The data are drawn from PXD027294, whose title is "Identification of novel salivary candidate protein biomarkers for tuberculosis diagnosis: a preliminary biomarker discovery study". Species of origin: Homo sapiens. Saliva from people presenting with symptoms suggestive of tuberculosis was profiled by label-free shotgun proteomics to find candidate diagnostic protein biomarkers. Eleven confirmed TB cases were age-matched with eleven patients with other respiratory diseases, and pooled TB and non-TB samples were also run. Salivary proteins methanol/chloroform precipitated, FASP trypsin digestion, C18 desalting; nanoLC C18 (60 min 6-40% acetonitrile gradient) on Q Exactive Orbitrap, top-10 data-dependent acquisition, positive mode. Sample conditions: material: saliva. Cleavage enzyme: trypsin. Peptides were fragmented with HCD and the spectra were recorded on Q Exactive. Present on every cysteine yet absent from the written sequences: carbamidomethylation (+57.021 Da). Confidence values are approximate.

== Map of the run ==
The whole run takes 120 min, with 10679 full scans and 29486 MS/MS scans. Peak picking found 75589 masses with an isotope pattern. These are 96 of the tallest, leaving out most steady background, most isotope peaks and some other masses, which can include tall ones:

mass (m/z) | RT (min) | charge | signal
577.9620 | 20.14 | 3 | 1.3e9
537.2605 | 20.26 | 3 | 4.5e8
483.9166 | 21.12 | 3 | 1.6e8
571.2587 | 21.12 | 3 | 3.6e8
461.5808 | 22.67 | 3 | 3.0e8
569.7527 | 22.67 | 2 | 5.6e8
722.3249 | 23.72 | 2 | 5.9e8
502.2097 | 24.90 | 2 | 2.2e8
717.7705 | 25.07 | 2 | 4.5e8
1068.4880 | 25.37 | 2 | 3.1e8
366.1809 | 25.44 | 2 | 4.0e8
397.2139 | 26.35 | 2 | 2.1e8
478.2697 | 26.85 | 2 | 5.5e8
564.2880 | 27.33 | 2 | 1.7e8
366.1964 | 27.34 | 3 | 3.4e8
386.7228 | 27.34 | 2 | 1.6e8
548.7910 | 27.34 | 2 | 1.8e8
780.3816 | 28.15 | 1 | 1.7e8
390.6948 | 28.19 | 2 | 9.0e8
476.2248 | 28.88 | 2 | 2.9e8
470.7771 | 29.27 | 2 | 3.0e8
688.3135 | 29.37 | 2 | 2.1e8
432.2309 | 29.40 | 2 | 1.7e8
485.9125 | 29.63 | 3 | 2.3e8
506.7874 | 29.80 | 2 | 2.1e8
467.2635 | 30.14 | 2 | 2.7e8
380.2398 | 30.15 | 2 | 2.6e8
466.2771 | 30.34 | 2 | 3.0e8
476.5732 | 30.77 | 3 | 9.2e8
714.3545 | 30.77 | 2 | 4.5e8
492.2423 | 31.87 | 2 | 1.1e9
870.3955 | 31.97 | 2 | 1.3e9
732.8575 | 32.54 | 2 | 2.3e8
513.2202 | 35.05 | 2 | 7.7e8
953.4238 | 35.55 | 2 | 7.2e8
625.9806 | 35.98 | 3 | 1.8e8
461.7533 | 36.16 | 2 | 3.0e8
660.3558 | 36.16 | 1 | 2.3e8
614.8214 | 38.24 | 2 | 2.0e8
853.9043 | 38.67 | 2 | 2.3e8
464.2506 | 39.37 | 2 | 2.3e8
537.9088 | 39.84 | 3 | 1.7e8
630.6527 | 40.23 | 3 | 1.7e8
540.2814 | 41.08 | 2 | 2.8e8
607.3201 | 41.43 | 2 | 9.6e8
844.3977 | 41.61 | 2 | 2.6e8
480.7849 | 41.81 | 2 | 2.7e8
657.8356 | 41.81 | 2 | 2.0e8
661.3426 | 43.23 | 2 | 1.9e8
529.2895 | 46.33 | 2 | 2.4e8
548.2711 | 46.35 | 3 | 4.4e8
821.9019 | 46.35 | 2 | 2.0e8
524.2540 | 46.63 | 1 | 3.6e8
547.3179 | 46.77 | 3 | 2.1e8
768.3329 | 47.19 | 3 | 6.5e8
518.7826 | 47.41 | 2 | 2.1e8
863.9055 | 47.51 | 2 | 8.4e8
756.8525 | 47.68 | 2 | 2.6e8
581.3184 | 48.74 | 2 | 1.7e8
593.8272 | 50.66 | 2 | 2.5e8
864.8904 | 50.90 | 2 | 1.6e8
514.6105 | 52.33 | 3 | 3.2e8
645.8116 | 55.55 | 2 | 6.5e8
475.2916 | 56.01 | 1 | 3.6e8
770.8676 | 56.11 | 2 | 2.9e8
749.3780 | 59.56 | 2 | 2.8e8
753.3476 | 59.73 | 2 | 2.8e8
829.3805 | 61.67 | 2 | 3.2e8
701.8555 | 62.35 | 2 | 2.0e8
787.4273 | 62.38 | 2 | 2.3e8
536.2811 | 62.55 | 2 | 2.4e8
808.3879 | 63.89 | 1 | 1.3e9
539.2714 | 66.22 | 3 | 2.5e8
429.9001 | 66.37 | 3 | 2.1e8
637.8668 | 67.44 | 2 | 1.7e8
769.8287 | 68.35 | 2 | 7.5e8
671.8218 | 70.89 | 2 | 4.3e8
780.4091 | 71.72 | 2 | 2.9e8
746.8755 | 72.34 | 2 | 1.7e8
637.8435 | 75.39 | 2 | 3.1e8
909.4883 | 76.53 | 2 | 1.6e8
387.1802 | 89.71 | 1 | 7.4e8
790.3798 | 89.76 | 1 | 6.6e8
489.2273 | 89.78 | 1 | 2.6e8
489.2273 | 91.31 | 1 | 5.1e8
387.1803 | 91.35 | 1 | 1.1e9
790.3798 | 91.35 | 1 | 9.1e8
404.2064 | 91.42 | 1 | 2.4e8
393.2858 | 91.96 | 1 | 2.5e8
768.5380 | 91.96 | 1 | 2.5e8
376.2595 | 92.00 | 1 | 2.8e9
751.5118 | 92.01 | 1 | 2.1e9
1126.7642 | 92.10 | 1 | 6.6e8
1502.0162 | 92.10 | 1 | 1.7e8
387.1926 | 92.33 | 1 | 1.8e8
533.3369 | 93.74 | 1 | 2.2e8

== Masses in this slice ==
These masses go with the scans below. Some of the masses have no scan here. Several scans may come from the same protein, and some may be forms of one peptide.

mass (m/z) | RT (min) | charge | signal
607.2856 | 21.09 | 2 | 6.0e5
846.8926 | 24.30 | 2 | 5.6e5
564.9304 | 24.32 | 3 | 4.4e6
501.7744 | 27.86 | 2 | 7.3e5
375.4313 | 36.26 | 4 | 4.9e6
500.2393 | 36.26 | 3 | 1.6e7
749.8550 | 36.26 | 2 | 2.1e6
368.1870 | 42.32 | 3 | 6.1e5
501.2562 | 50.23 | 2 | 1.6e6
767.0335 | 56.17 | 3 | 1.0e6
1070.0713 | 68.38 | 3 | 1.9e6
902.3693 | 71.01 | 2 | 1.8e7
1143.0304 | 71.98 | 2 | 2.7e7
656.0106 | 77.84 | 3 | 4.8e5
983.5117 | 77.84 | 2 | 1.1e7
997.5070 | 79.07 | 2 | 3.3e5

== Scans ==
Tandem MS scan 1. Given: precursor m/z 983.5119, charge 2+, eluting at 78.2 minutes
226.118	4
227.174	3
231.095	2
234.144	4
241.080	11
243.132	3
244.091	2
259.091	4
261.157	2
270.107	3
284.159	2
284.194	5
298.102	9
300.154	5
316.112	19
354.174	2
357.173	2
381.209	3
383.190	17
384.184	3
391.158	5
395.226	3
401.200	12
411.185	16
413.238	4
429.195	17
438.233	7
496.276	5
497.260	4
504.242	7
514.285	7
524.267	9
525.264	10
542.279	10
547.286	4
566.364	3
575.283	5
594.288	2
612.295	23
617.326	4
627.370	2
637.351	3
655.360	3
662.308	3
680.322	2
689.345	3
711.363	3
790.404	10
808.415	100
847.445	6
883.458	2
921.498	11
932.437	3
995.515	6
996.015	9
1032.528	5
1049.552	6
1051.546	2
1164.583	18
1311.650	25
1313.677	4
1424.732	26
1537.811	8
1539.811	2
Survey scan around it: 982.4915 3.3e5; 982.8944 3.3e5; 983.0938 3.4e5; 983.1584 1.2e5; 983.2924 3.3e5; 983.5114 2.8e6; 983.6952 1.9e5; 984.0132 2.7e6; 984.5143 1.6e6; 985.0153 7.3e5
Call: EEGLILFDQIPVSSGFSK (prob. 99%)
Marked peaks:
226.118	4	none
227.174	3	LI internal
231.095	2	a2+
234.144	4	y2+
241.080	11	b2-H2O+
243.132	3	none
244.091	2	DQ internal
259.091	4	b2+
261.157	2	LF internal
270.107	3	none
284.159	2	PVS internal
284.194	5	GLI internal
298.102	9	b3-H2O+
300.154	5	EGL internal
316.112	19	b3+
354.174	2	none
357.173	2	DQI internal
381.209	3	y3+
383.190	17	none
384.184	3	none
391.158	5	FDQ internal
395.226	3	none
401.200	12	a4+
411.185	16	b4-H2O+
413.238	4	EGLI internal
429.195	17	b4+
438.233	7	y4+
496.276	5	none
497.260	4	none
504.242	7	LFDQ internal
514.285	7	a5+
524.267	9	b5-H2O+
525.264	10	y5+
542.279	10	b5+
547.286	4	none
566.364	3	none
575.283	5	none
594.288	2	y6-H2O+
612.295	23	y6+
617.326	4	none
627.370	2	a6+
637.351	3	b6-H2O+
655.360	3	b6+
662.308	3	none
680.322	2	none
689.345	3	none
711.363	3	y7+
790.404	10	y8-H2O+
808.415	100	y8+
847.445	6	none
883.458	2	none
921.498	11	y9+
932.437	3	none
995.515	6	none
996.015	9	none
1032.528	5	y10-NH3+
1049.552	6	y10+
1051.546	2	none
1164.583	18	y11+
1311.650	25	y12+
1313.677	4	none
1424.732	26	y13+
1537.811	8	y14+
1539.811	2	none

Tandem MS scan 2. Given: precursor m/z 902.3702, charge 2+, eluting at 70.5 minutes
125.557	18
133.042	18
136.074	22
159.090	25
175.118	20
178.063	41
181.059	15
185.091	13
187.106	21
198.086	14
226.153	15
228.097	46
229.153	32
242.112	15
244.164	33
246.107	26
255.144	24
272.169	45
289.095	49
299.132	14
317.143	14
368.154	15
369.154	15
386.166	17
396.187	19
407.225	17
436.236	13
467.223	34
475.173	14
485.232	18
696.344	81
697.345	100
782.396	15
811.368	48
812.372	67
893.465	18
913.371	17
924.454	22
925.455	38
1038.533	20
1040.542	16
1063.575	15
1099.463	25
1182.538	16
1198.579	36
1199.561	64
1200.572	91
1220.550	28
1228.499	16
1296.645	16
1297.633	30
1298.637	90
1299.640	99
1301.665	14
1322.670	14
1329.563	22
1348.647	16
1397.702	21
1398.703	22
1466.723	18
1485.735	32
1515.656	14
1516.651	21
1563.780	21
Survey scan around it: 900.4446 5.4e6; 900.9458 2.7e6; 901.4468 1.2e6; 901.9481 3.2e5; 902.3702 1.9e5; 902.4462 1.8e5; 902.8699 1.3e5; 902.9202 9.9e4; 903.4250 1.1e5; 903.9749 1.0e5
Call: CQWTEWFDEDYPK (prob. 90%)
Marked peaks:
125.557	18	none
133.042	18	a1+
136.074	22	immonium Y
159.090	25	immonium W
175.118	20	none
178.063	41	none
181.059	15	none
185.091	13	none
187.106	21	none
198.086	14	none
226.153	15	y2-H2O+
228.097	46	none
229.153	32	none
242.112	15	none
244.164	33	y2+
246.107	26	none
255.144	24	none
272.169	45	none
289.095	49	b2+
299.132	14	none
317.143	14	none
368.154	15	none
369.154	15	none
386.166	17	none
396.187	19	none
407.225	17	y3+
436.236	13	none
467.223	34	none
475.173	14	b3+
485.232	18	none
696.344	81	none
697.345	100	none
782.396	15	none
811.368	48	none
812.372	67	none
893.465	18	none
913.371	17	none
924.454	22	none
925.455	38	none
1038.533	20	none
1040.542	16	none
1063.575	15	none
1099.463	25	y8+
1182.538	16	none
1198.579	36	none
1199.561	64	none
1200.572	91	none
1220.550	28	none
1228.499	16	y9+
1296.645	16	none
1297.633	30	none
1298.637	90	none
1299.640	99	none
1301.665	14	none
1322.670	14	none
1329.563	22	y10+
1348.647	16	none
1397.702	21	none
1398.703	22	none
1466.723	18	none
1485.735	32	none
1515.656	14	y11+
1516.651	21	y11+ iso1
1563.780	21	none

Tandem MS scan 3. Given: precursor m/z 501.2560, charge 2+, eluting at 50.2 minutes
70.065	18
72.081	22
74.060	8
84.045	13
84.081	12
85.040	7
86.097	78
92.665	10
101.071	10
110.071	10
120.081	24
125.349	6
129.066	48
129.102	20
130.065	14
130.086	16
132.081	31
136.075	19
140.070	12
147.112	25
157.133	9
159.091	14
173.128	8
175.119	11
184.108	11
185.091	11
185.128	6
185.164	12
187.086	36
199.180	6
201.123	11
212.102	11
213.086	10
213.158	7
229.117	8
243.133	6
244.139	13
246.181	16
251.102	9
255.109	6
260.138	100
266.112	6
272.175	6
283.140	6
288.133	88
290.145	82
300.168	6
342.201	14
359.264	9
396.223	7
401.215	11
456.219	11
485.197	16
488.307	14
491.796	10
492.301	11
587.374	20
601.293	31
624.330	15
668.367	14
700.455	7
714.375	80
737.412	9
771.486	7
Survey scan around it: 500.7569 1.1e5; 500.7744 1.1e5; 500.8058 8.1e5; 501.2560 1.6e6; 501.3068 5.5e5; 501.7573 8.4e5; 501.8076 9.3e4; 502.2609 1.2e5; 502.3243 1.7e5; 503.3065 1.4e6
Call: TWLVPDS(fo)R (prob. 90%)
Marked peaks:
70.065	18	immonium P
72.081	22	immonium V
74.060	8	a1+
84.045	13	none
84.081	12	none
85.040	7	none
86.097	78	immonium L/I
92.665	10	none
101.071	10	none
110.071	10	none
120.081	24	none
125.349	6	none
129.066	48	none
129.102	20	none
130.065	14	none
130.086	16	none
132.081	31	none
136.075	19	none
140.070	12	none
147.112	25	none
157.133	9	none
159.091	14	immonium W
173.128	8	none
175.119	11	y1+
184.108	11	none
185.091	11	PD-CO internal
185.128	6	none
185.164	12	LV-CO internal
187.086	36	none
199.180	6	none
201.123	11	none
212.102	11	none
213.086	10	PD internal
213.158	7	LV internal
229.117	8	none
243.133	6	none
244.139	13	none
246.181	16	none
251.102	9	none
255.109	6	none
260.138	100	a2+
266.112	6	none
272.175	6	WL-CO internal
283.140	6	none
288.133	88	b2+
290.145	82	y2+
300.168	6	WL internal
342.201	14	none
359.264	9	none
396.223	7	none
401.215	11	b3+
456.219	11	none
485.197	16	y4-NH3+
488.307	14	none
491.796	10	none
492.301	11	none
587.374	20	none
601.293	31	y5+
624.330	15	none
668.367	14	none
700.455	7	none
714.375	80	y6+
737.412	9	none
771.486	7	none

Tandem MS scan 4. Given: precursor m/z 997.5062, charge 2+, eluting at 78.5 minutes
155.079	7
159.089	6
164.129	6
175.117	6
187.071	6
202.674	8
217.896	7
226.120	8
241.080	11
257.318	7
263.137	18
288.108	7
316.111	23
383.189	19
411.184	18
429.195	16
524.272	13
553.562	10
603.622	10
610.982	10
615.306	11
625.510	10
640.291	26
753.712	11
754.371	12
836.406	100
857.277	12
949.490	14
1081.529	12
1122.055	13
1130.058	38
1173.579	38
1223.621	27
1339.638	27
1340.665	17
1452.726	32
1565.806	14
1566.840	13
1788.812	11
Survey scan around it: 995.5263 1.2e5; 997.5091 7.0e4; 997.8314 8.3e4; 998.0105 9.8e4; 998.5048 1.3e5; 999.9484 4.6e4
Call: EEGLILFDQIPVS(fo)SGFSK (prob. 15%); or EEGLILFDQIPVSS(fo)GFSK (prob. 15%); or EEGLILFDQIPVSSGFS(fo)K (prob. 15%); or something else (prob. 55%)
Too few site-determining ions to place the modification firmly.
Marked peaks for the leading candidate:
155.079	7	none
159.089	6	none
164.129	6	none
175.117	6	none
187.071	6	EG internal
202.674	8	none
217.896	7	none
226.120	8	none
241.080	11	b2-H2O+
257.318	7	none
263.137	18	none
288.108	7	none
316.111	23	b3+
383.189	19	none
411.184	18	b4-H2O+
429.195	16	b4+
524.272	13	b5-H2O+
553.562	10	none
603.622	10	none
610.982	10	none
615.306	11	none
625.510	10	none
640.291	26	y6+
753.712	11	none
754.371	12	none
836.406	100	y8+
857.277	12	none
949.490	14	y9+
1081.529	12	none
1122.055	13	none
1130.058	38	none
1173.579	38	none
1223.621	27	none
1339.638	27	y12+
1340.665	17	none
1452.726	32	y13+
1565.806	14	y14+
1566.840	13	none
1788.812	11	none

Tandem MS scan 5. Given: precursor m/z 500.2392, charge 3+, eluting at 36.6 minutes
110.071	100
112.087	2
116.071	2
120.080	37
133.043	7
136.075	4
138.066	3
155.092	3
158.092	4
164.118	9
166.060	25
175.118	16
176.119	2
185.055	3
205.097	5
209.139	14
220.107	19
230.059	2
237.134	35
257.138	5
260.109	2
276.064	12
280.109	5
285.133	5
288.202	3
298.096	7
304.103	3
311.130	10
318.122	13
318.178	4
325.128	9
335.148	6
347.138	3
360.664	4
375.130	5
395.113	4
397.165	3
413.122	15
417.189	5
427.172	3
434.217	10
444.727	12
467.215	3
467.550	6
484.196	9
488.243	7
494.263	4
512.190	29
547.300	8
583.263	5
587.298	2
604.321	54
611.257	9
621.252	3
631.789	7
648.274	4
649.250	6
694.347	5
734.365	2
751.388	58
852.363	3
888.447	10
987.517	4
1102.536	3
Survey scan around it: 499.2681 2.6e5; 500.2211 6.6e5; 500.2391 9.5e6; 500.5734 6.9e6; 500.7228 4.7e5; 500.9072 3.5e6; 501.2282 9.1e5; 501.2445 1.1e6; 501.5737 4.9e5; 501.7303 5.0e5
Call: VHCDVHFGLVCR (prob. 99%)
Marked peaks:
110.071	100	immonium H
112.087	2	immonium R-NH3
116.071	2	none
120.080	37	immonium F
133.043	7	immonium C(cam)
136.075	4	none
138.066	3	none
155.092	3	none
158.092	4	y1-NH3+
164.118	9	none
166.060	25	none
175.118	16	y1+
176.119	2	none
185.055	3	none
205.097	5	FG internal
209.139	14	a2+
220.107	19	none
230.059	2	none
237.134	35	b2+
257.138	5	HF-CO internal
260.109	2	none
276.064	12	CD internal
280.109	5	none
285.133	5	HF internal
288.202	3	none
298.096	7	HC internal
304.103	3	none
311.130	10	none
318.122	13	y2-NH3+
318.178	4	FGL internal
325.128	9	none
335.148	6	y2+
347.138	3	none
360.664	4	none
375.130	5	CDV internal
395.113	4	none
397.165	3	b3+
413.122	15	HCD internal
417.189	5	y3-NH3+
427.172	3	none
434.217	10	y3+
444.727	12	y7++
467.215	3	y11+++
467.550	6	none
484.196	9	a4+
488.243	7	none
494.263	4	y8++
512.190	29	b4+
547.300	8	y4+
583.263	5	a5+
587.298	2	y5-NH3+
604.321	54	y5+
611.257	9	b5+
621.252	3	none
631.789	7	y10++
648.274	4	none
649.250	6	none
694.347	5	none
734.365	2	y6-NH3+
751.388	58	y6+
852.363	3	none
888.447	10	y7+
987.517	4	y8+
1102.536	3	y9+

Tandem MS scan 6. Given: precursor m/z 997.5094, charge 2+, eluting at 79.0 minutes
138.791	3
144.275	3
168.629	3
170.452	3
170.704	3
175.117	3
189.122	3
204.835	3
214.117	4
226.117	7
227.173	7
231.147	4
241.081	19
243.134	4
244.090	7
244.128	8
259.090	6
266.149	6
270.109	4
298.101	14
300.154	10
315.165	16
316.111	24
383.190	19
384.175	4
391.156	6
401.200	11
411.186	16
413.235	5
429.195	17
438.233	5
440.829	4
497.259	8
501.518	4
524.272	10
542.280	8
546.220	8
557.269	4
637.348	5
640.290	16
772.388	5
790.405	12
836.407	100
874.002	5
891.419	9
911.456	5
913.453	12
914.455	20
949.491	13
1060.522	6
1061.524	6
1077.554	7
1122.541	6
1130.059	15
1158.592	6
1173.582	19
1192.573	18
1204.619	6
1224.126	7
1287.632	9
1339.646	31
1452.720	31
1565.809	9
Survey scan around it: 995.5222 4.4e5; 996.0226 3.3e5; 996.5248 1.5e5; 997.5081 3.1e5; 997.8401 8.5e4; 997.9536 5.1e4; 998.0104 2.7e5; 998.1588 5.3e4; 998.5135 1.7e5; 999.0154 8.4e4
Call: EEGLILFDQIPVS(fo)SGFSK (prob. 40%); or EEGLILFDQIPVSS(fo)GFSK (prob. 40%); or EEGLILFDQIPVSSGFS(fo)K (prob. 10%)
Too few site-determining ions to place the modification firmly.
Marked peaks for the leading candidate:
138.791	3	none
144.275	3	none
168.629	3	none
170.452	3	none
170.704	3	none
175.117	3	none
189.122	3	none
204.835	3	none
214.117	4	none
226.117	7	none
227.173	7	LI internal
231.147	4	none
241.081	19	b2-H2O+
243.134	4	none
244.090	7	DQ internal
244.128	8	none
259.090	6	b2+
266.149	6	none
270.109	4	none
298.101	14	b3-H2O+
300.154	10	EGL internal
315.165	16	none
316.111	24	b3+
383.190	19	none
384.175	4	none
391.156	6	FDQ internal
401.200	11	a4+
411.186	16	b4-H2O+
413.235	5	EGLI internal
429.195	17	b4+
438.233	5	y4+
440.829	4	none
497.259	8	none
501.518	4	none
524.272	10	b5-H2O+
542.280	8	b5+
546.220	8	none
557.269	4	none
637.348	5	b6-H2O+
640.290	16	y6+
772.388	5	none
790.405	12	none
836.407	100	y8+
874.002	5	none
891.419	9	none
911.456	5	none
913.453	12	none
914.455	20	none
949.491	13	y9+
1060.522	6	y10-NH3+
1061.524	6	y10-NH3+ iso1
1077.554	7	y10+
1122.541	6	none
1130.059	15	none
1158.592	6	b10+
1173.582	19	none
1192.573	18	y11+
1204.619	6	none
1224.126	7	none
1287.632	9	none
1339.646	31	y12+
1452.720	31	y13+
1565.809	9	y14+

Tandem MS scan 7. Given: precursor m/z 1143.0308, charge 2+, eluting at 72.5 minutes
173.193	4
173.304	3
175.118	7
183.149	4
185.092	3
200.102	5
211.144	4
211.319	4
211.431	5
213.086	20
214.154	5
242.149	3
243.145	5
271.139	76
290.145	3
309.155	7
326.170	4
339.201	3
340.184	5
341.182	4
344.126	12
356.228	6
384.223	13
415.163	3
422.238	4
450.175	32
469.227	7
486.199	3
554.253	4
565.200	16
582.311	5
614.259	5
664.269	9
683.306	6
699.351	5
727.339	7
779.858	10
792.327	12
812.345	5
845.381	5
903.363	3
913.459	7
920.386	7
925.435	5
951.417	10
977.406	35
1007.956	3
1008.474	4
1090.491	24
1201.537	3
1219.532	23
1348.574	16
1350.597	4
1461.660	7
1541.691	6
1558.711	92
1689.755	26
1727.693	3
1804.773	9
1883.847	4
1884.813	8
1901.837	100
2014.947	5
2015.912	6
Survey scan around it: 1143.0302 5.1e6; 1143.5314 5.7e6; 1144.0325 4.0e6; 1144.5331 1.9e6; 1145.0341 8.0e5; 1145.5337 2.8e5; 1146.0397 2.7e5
Call: AAQLPDMPLEELGQQVDCDR (prob. 99%)
Marked peaks:
173.193	4	none
173.304	3	none
175.118	7	y1+
183.149	4	LP-CO internal
185.092	3	PD-CO internal
200.102	5	AQ internal
211.144	4	LP internal
211.319	4	none
211.431	5	none
213.086	20	PD internal
214.154	5	QL-CO internal
242.149	3	QL internal
243.145	5	a3+
271.139	76	b3+
290.145	3	y2+
309.155	7	none
326.170	4	LPD internal
339.201	3	QLP internal
340.184	5	PLE internal
341.182	4	none
344.126	12	PDM internal
356.228	6	a4+
384.223	13	b4+
415.163	3	none
422.238	4	none
450.175	32	y3+
469.227	7	PLEE internal
486.199	3	none
554.253	4	none
565.200	16	y4+
582.311	5	PLEEL internal
614.259	5	none
664.269	9	y5+
683.306	6	PDMPLE internal
699.351	5	a7+
727.339	7	b7+
779.858	10	y13++
792.327	12	y6+
812.345	5	none
845.381	5	y14++
903.363	3	y7-NH3+
913.459	7	none
920.386	7	y7+
925.435	5	none
951.417	10	y16++
977.406	35	y8+
1007.956	3	y17++
1008.474	4	none
1090.491	24	y9+
1201.537	3	none
1219.532	23	y10+
1348.574	16	y11+
1350.597	4	none
1461.660	7	y12+
1541.691	6	y13-NH3+
1558.711	92	y13+
1689.755	26	y14+
1727.693	3	none
1804.773	9	y15+
1883.847	4	none
1884.813	8	y16-NH3+
1901.837	100	y16+
2014.947	5	none
2015.912	6	none

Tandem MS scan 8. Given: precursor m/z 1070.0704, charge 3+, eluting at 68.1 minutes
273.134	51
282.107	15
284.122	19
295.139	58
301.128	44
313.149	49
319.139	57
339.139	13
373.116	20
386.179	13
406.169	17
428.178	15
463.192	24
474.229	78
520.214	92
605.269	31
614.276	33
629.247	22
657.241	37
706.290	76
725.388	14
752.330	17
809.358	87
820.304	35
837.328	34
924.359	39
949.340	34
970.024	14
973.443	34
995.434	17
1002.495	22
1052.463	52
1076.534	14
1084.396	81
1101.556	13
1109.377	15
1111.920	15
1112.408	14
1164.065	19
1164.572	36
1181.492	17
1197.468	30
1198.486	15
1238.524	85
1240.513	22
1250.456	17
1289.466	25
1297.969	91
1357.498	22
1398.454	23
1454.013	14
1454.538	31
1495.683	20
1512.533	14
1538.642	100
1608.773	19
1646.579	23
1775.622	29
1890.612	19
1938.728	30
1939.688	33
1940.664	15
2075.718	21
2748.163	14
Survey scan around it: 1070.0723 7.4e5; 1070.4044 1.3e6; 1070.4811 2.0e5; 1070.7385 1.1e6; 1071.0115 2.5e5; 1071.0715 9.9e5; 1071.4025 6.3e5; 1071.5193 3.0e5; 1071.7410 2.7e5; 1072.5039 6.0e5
Call: VSDPSQPCDFHYECECICSMWGGSHY (prob. 99%)
Marked peaks:
273.134	51	none
282.107	15	none
284.122	19	b3-H2O+
295.139	58	PSQ-H2O internal
301.128	44	y2-H2O+
313.149	49	PSQ internal
319.139	57	y2+
339.139	13	GGSH internal
373.116	20	PCD internal
386.179	13	none
406.169	17	y3+
428.178	15	DPSQ internal
463.192	24	y4+
474.229	78	none
520.214	92	y5+
605.269	31	none
614.276	33	b6+
629.247	22	none
657.241	37	PCDFH internal
706.290	76	y6+
725.388	14	none
752.330	17	none
809.358	87	none
820.304	35	PCDFHY internal
837.328	34	y7+
924.359	39	y8+
949.340	34	none
970.024	14	none
973.443	34	none
995.434	17	none
1002.495	22	none
1052.463	52	none
1076.534	14	none
1084.396	81	y9+
1101.556	13	none
1109.377	15	none
1111.920	15	y17++
1112.408	14	none
1164.065	19	none
1164.572	36	none
1181.492	17	none
1197.468	30	y10+
1198.486	15	none
1238.524	85	none
1240.513	22	none
1250.456	17	none
1289.466	25	none
1297.969	91	y20++
1357.498	22	y11+
1398.454	23	none
1454.013	14	y23++
1454.538	31	none
1495.683	20	none
1512.533	14	none
1538.642	100	none
1608.773	19	none
1646.579	23	y13+
1775.622	29	y14+
1890.612	19	none
1938.728	30	y15+
1939.688	33	none
1940.664	15	none
2075.718	21	y16+
2748.163	14	none

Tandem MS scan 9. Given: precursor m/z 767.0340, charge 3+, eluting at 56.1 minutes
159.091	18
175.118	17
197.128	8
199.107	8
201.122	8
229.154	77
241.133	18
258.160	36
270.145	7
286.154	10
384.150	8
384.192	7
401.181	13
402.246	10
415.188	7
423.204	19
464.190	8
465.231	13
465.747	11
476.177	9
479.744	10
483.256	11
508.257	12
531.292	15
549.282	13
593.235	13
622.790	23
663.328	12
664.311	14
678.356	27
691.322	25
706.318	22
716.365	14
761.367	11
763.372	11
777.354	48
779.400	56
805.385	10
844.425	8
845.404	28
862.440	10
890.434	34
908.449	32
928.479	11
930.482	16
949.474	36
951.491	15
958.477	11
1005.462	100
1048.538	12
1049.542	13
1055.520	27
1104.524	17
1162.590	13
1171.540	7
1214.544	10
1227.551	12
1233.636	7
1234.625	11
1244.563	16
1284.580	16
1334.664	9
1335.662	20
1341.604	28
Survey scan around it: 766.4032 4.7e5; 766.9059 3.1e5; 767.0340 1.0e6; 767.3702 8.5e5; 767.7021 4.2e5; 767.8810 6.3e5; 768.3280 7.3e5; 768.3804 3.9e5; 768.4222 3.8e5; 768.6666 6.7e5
Call: NGHRPEPGLGGGDFETFENLR (prob. 99%)
Marked peaks:
159.091	18	none
175.118	17	y1+
197.128	8	none
199.107	8	none
201.122	8	none
229.154	77	none
241.133	18	none
258.160	36	none
270.145	7	none
286.154	10	none
384.150	8	none
384.192	7	none
401.181	13	none
402.246	10	y3+
415.188	7	none
423.204	19	b8++
464.190	8	none
465.231	13	b4+
465.747	11	none
476.177	9	none
479.744	10	b9++
483.256	11	none
508.257	12	b10++
531.292	15	y4+
549.282	13	none
593.235	13	none
622.790	23	b13++
663.328	12	a6+
664.311	14	none
678.356	27	y5+
691.322	25	b6+
706.318	22	none
716.365	14	none
761.367	11	prec-NH3+++
763.372	11	none
777.354	48	none
779.400	56	y6+
805.385	10	none
844.425	8	none
845.404	28	b8+
862.440	10	none
890.434	34	y7-H2O+
908.449	32	y7+
928.479	11	none
930.482	16	a9+
949.474	36	none
951.491	15	none
958.477	11	b9+
1005.462	100	none
1048.538	12	none
1049.542	13	none
1055.520	27	y8+
1104.524	17	none
1162.590	13	none
1171.540	7	none
1214.544	10	none
1227.551	12	y10+
1233.636	7	none
1234.625	11	none
1244.563	16	b13+
1284.580	16	y11+
1334.664	9	none
1335.662	20	none
1341.604	28	y12+

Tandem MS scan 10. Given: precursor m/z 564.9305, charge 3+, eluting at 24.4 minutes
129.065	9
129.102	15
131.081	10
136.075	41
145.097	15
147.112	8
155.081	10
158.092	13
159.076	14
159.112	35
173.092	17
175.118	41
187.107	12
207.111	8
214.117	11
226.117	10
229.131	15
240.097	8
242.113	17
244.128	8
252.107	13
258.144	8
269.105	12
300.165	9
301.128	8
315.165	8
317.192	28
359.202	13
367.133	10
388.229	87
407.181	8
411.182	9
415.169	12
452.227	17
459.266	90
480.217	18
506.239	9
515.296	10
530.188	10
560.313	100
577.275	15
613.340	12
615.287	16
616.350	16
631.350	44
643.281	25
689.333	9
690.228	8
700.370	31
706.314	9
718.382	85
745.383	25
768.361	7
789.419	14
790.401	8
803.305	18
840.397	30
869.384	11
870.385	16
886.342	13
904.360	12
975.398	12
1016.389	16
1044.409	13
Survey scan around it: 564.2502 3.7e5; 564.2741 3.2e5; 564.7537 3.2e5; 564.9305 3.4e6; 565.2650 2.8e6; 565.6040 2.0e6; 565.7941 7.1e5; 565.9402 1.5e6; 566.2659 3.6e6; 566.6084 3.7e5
Call: LDNHYCTASATAAAAR (prob. 99%)
Marked peaks:
129.065	9	none
129.102	15	none
131.081	10	AS-CO internal
136.075	41	immonium Y
145.097	15	TA-CO internal
147.112	8	none
155.081	10	TA-H2O internal
158.092	13	y1-NH3+
159.076	14	AS internal
159.112	35	none
173.092	17	TA internal
175.118	41	y1+
187.107	12	none
207.111	8	none
214.117	11	AAA internal
226.117	10	ATA-H2O internal
229.131	15	y2-NH3+
240.097	8	none
242.113	17	none
244.128	8	ATA internal
252.107	13	NH internal
258.144	8	none
269.105	12	none
300.165	9	y3-NH3+
301.128	8	HY internal
315.165	8	a3+
317.192	28	y3+
359.202	13	none
367.133	10	DNH internal
388.229	87	y4+
407.181	8	none
411.182	9	none
415.169	12	NHY internal
452.227	17	a4+
459.266	90	y5+
480.217	18	b4+
506.239	9	none
515.296	10	none
530.188	10	none
560.313	100	y6+
577.275	15	none
613.340	12	y7-H2O+
615.287	16	a5+
616.350	16	none
631.350	44	y7+
643.281	25	b5+
689.333	9	none
690.228	8	none
700.370	31	y8-H2O+
706.314	9	none
718.382	85	y8+
745.383	25	none
768.361	7	none
789.419	14	y9+
790.401	8	none
803.305	18	b6+
840.397	30	none
869.384	11	none
870.385	16	none
886.342	13	b7-H2O+
904.360	12	b7+
975.398	12	b8+
1016.389	16	none
1044.409	13	b9-H2O+

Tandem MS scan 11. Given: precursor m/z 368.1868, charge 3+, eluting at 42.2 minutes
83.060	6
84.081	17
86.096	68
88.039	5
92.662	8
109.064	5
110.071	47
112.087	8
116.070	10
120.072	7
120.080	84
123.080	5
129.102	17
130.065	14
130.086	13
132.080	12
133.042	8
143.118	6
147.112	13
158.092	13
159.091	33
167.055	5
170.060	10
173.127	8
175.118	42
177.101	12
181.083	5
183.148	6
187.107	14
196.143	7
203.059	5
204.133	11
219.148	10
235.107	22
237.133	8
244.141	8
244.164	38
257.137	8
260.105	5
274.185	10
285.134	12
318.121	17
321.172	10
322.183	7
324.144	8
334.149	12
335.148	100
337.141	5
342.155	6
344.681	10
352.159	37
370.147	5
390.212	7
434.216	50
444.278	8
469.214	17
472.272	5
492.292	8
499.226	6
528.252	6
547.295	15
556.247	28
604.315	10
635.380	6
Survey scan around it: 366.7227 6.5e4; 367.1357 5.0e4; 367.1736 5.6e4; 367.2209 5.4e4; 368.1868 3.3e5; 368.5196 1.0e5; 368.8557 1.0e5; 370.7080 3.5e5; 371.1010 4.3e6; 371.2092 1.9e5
Relative to scan 5, this peptide measures about 396.16 Da lighter. Recurring here: that scan's y1+, y2+, y3+, y4+ and y5+.
Call: DVHFGLVCR (prob. 99%)
Marked peaks:
83.060	6	none
84.081	17	none
86.096	68	immonium L/I
88.039	5	a1+
92.662	8	none
109.064	5	none
110.071	47	immonium H
112.087	8	immonium R-NH3
116.070	10	none
120.072	7	none
120.080	84	immonium F
123.080	5	none
129.102	17	none
130.065	14	none
130.086	13	none
132.080	12	none
133.042	8	immonium C(cam)
143.118	6	none
147.112	13	none
158.092	13	y1-NH3+
159.091	33	none
167.055	5	none
170.060	10	none
173.127	8	none
175.118	42	y1+
177.101	12	none
181.083	5	none
183.148	6	none
187.107	14	a2+
196.143	7	none
203.059	5	none
204.133	11	none
219.148	10	none
235.107	22	none
237.133	8	VH internal
244.141	8	none
244.164	38	none
257.137	8	HF-CO internal
260.105	5	VC internal
274.185	10	none
285.134	12	HF internal
318.121	17	y2-NH3+
321.172	10	none
322.183	7	none
324.144	8	none
334.149	12	b3-H2O+
335.148	100	y2+
337.141	5	none
342.155	6	HFG internal
344.681	10	none
352.159	37	b3+
370.147	5	none
390.212	7	none
434.216	50	y3+
444.278	8	none
469.214	17	none
472.272	5	none
492.292	8	none
499.226	6	b4+
528.252	6	a5+
547.295	15	y4+
556.247	28	b5+
604.315	10	y5+
635.380	6	none

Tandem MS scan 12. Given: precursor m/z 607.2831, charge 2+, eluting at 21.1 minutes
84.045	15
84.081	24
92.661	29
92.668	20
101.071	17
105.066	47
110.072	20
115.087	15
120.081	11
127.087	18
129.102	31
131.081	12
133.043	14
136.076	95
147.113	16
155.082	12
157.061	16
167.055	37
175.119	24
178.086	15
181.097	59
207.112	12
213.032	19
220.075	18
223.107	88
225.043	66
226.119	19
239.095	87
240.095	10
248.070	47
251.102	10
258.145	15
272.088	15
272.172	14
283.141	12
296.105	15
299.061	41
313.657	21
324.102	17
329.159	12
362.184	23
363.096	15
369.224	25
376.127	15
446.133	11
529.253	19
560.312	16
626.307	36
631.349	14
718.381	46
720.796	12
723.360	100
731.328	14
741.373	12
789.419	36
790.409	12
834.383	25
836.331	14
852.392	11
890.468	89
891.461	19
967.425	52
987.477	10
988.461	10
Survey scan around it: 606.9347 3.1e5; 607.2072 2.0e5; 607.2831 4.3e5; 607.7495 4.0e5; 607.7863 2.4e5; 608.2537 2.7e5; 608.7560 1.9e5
Compared with scan 10, this peptide measures about 479.22 Da lighter. The peaks in common include that scan's y1+, y6+, y7+, y8+ and y9+.
Call: YCTASATAAAAR (prob. 99%)
Marked peaks:
84.045	15	none
84.081	24	none
92.661	29	none
92.668	20	none
101.071	17	none
105.066	47	none
110.072	20	none
115.087	15	none
120.081	11	none
127.087	18	none
129.102	31	none
131.081	12	none
133.043	14	immonium C(cam)
136.076	95	immonium Y
147.113	16	none
155.082	12	none
157.061	16	none
167.055	37	none
175.119	24	y1+
178.086	15	none
181.097	59	none
207.112	12	none
213.032	19	none
220.075	18	none
223.107	88	none
225.043	66	none
226.119	19	none
239.095	87	none
240.095	10	none
248.070	47	none
251.102	10	none
258.145	15	none
272.088	15	none
272.172	14	none
283.141	12	none
296.105	15	a2+
299.061	41	none
313.657	21	none
324.102	17	b2+
329.159	12	none
362.184	23	none
363.096	15	none
369.224	25	none
376.127	15	none
446.133	11	none
529.253	19	none
560.312	16	y6+
626.307	36	none
631.349	14	y7+
718.381	46	y8+
720.796	12	none
723.360	100	none
731.328	14	none
741.373	12	none
789.419	36	y9+
790.409	12	none
834.383	25	none
836.331	14	none
852.392	11	none
890.468	89	y10+
891.461	19	none
967.425	52	none
987.477	10	none
988.461	10	none

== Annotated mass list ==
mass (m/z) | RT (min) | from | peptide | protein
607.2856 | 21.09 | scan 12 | YCTASATAAAAR | MUC5B
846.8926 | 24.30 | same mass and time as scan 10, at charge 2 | LDNHYCTASATAAAAR | MUC5B
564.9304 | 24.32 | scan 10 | LDNHYCTASATAAAAR | MUC5B
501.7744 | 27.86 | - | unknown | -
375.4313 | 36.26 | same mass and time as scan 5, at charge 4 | VHCDVHFGLVCR | MUC5B
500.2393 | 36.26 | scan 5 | VHCDVHFGLVCR | MUC5B
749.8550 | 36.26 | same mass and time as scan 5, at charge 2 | VHCDVHFGLVCR | MUC5B
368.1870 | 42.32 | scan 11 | DVHFGLVCR | MUC5B
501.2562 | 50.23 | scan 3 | TWLVPDS(fo)R | MUC5B
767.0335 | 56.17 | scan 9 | NGHRPEPGLGGGDFETFENLR | MUC5B
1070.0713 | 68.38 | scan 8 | VSDPSQPCDFHYECECICSMWGGSHY | MUC5B
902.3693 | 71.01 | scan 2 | CQWTEWFDEDYPK | MUC5B
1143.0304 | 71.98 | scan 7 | AAQLPDMPLEELGQQVDCDR | MUC5B
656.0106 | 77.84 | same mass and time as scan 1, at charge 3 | EEGLILFDQIPVSSGFSK | MUC5B
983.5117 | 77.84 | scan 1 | EEGLILFDQIPVSSGFSK | MUC5B
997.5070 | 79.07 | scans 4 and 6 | EEGLILFDQIPVS(fo)SGFSK (site uncertain) | MUC5B

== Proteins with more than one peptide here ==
- Scans 1, 2, 3, 5, 6, 7, 8, 9, 10, 11 and 12: 10 peptides of Mucin-5B (MUC5B, Q9HC84). These scans cover residues 1345-1365, 1382-1401, 1507-1519, 1566-1577, 5058-5083, 5116-5131, 5156-5173 and 5249-5256 of its 5762 residues. Scan 4 may belong here too.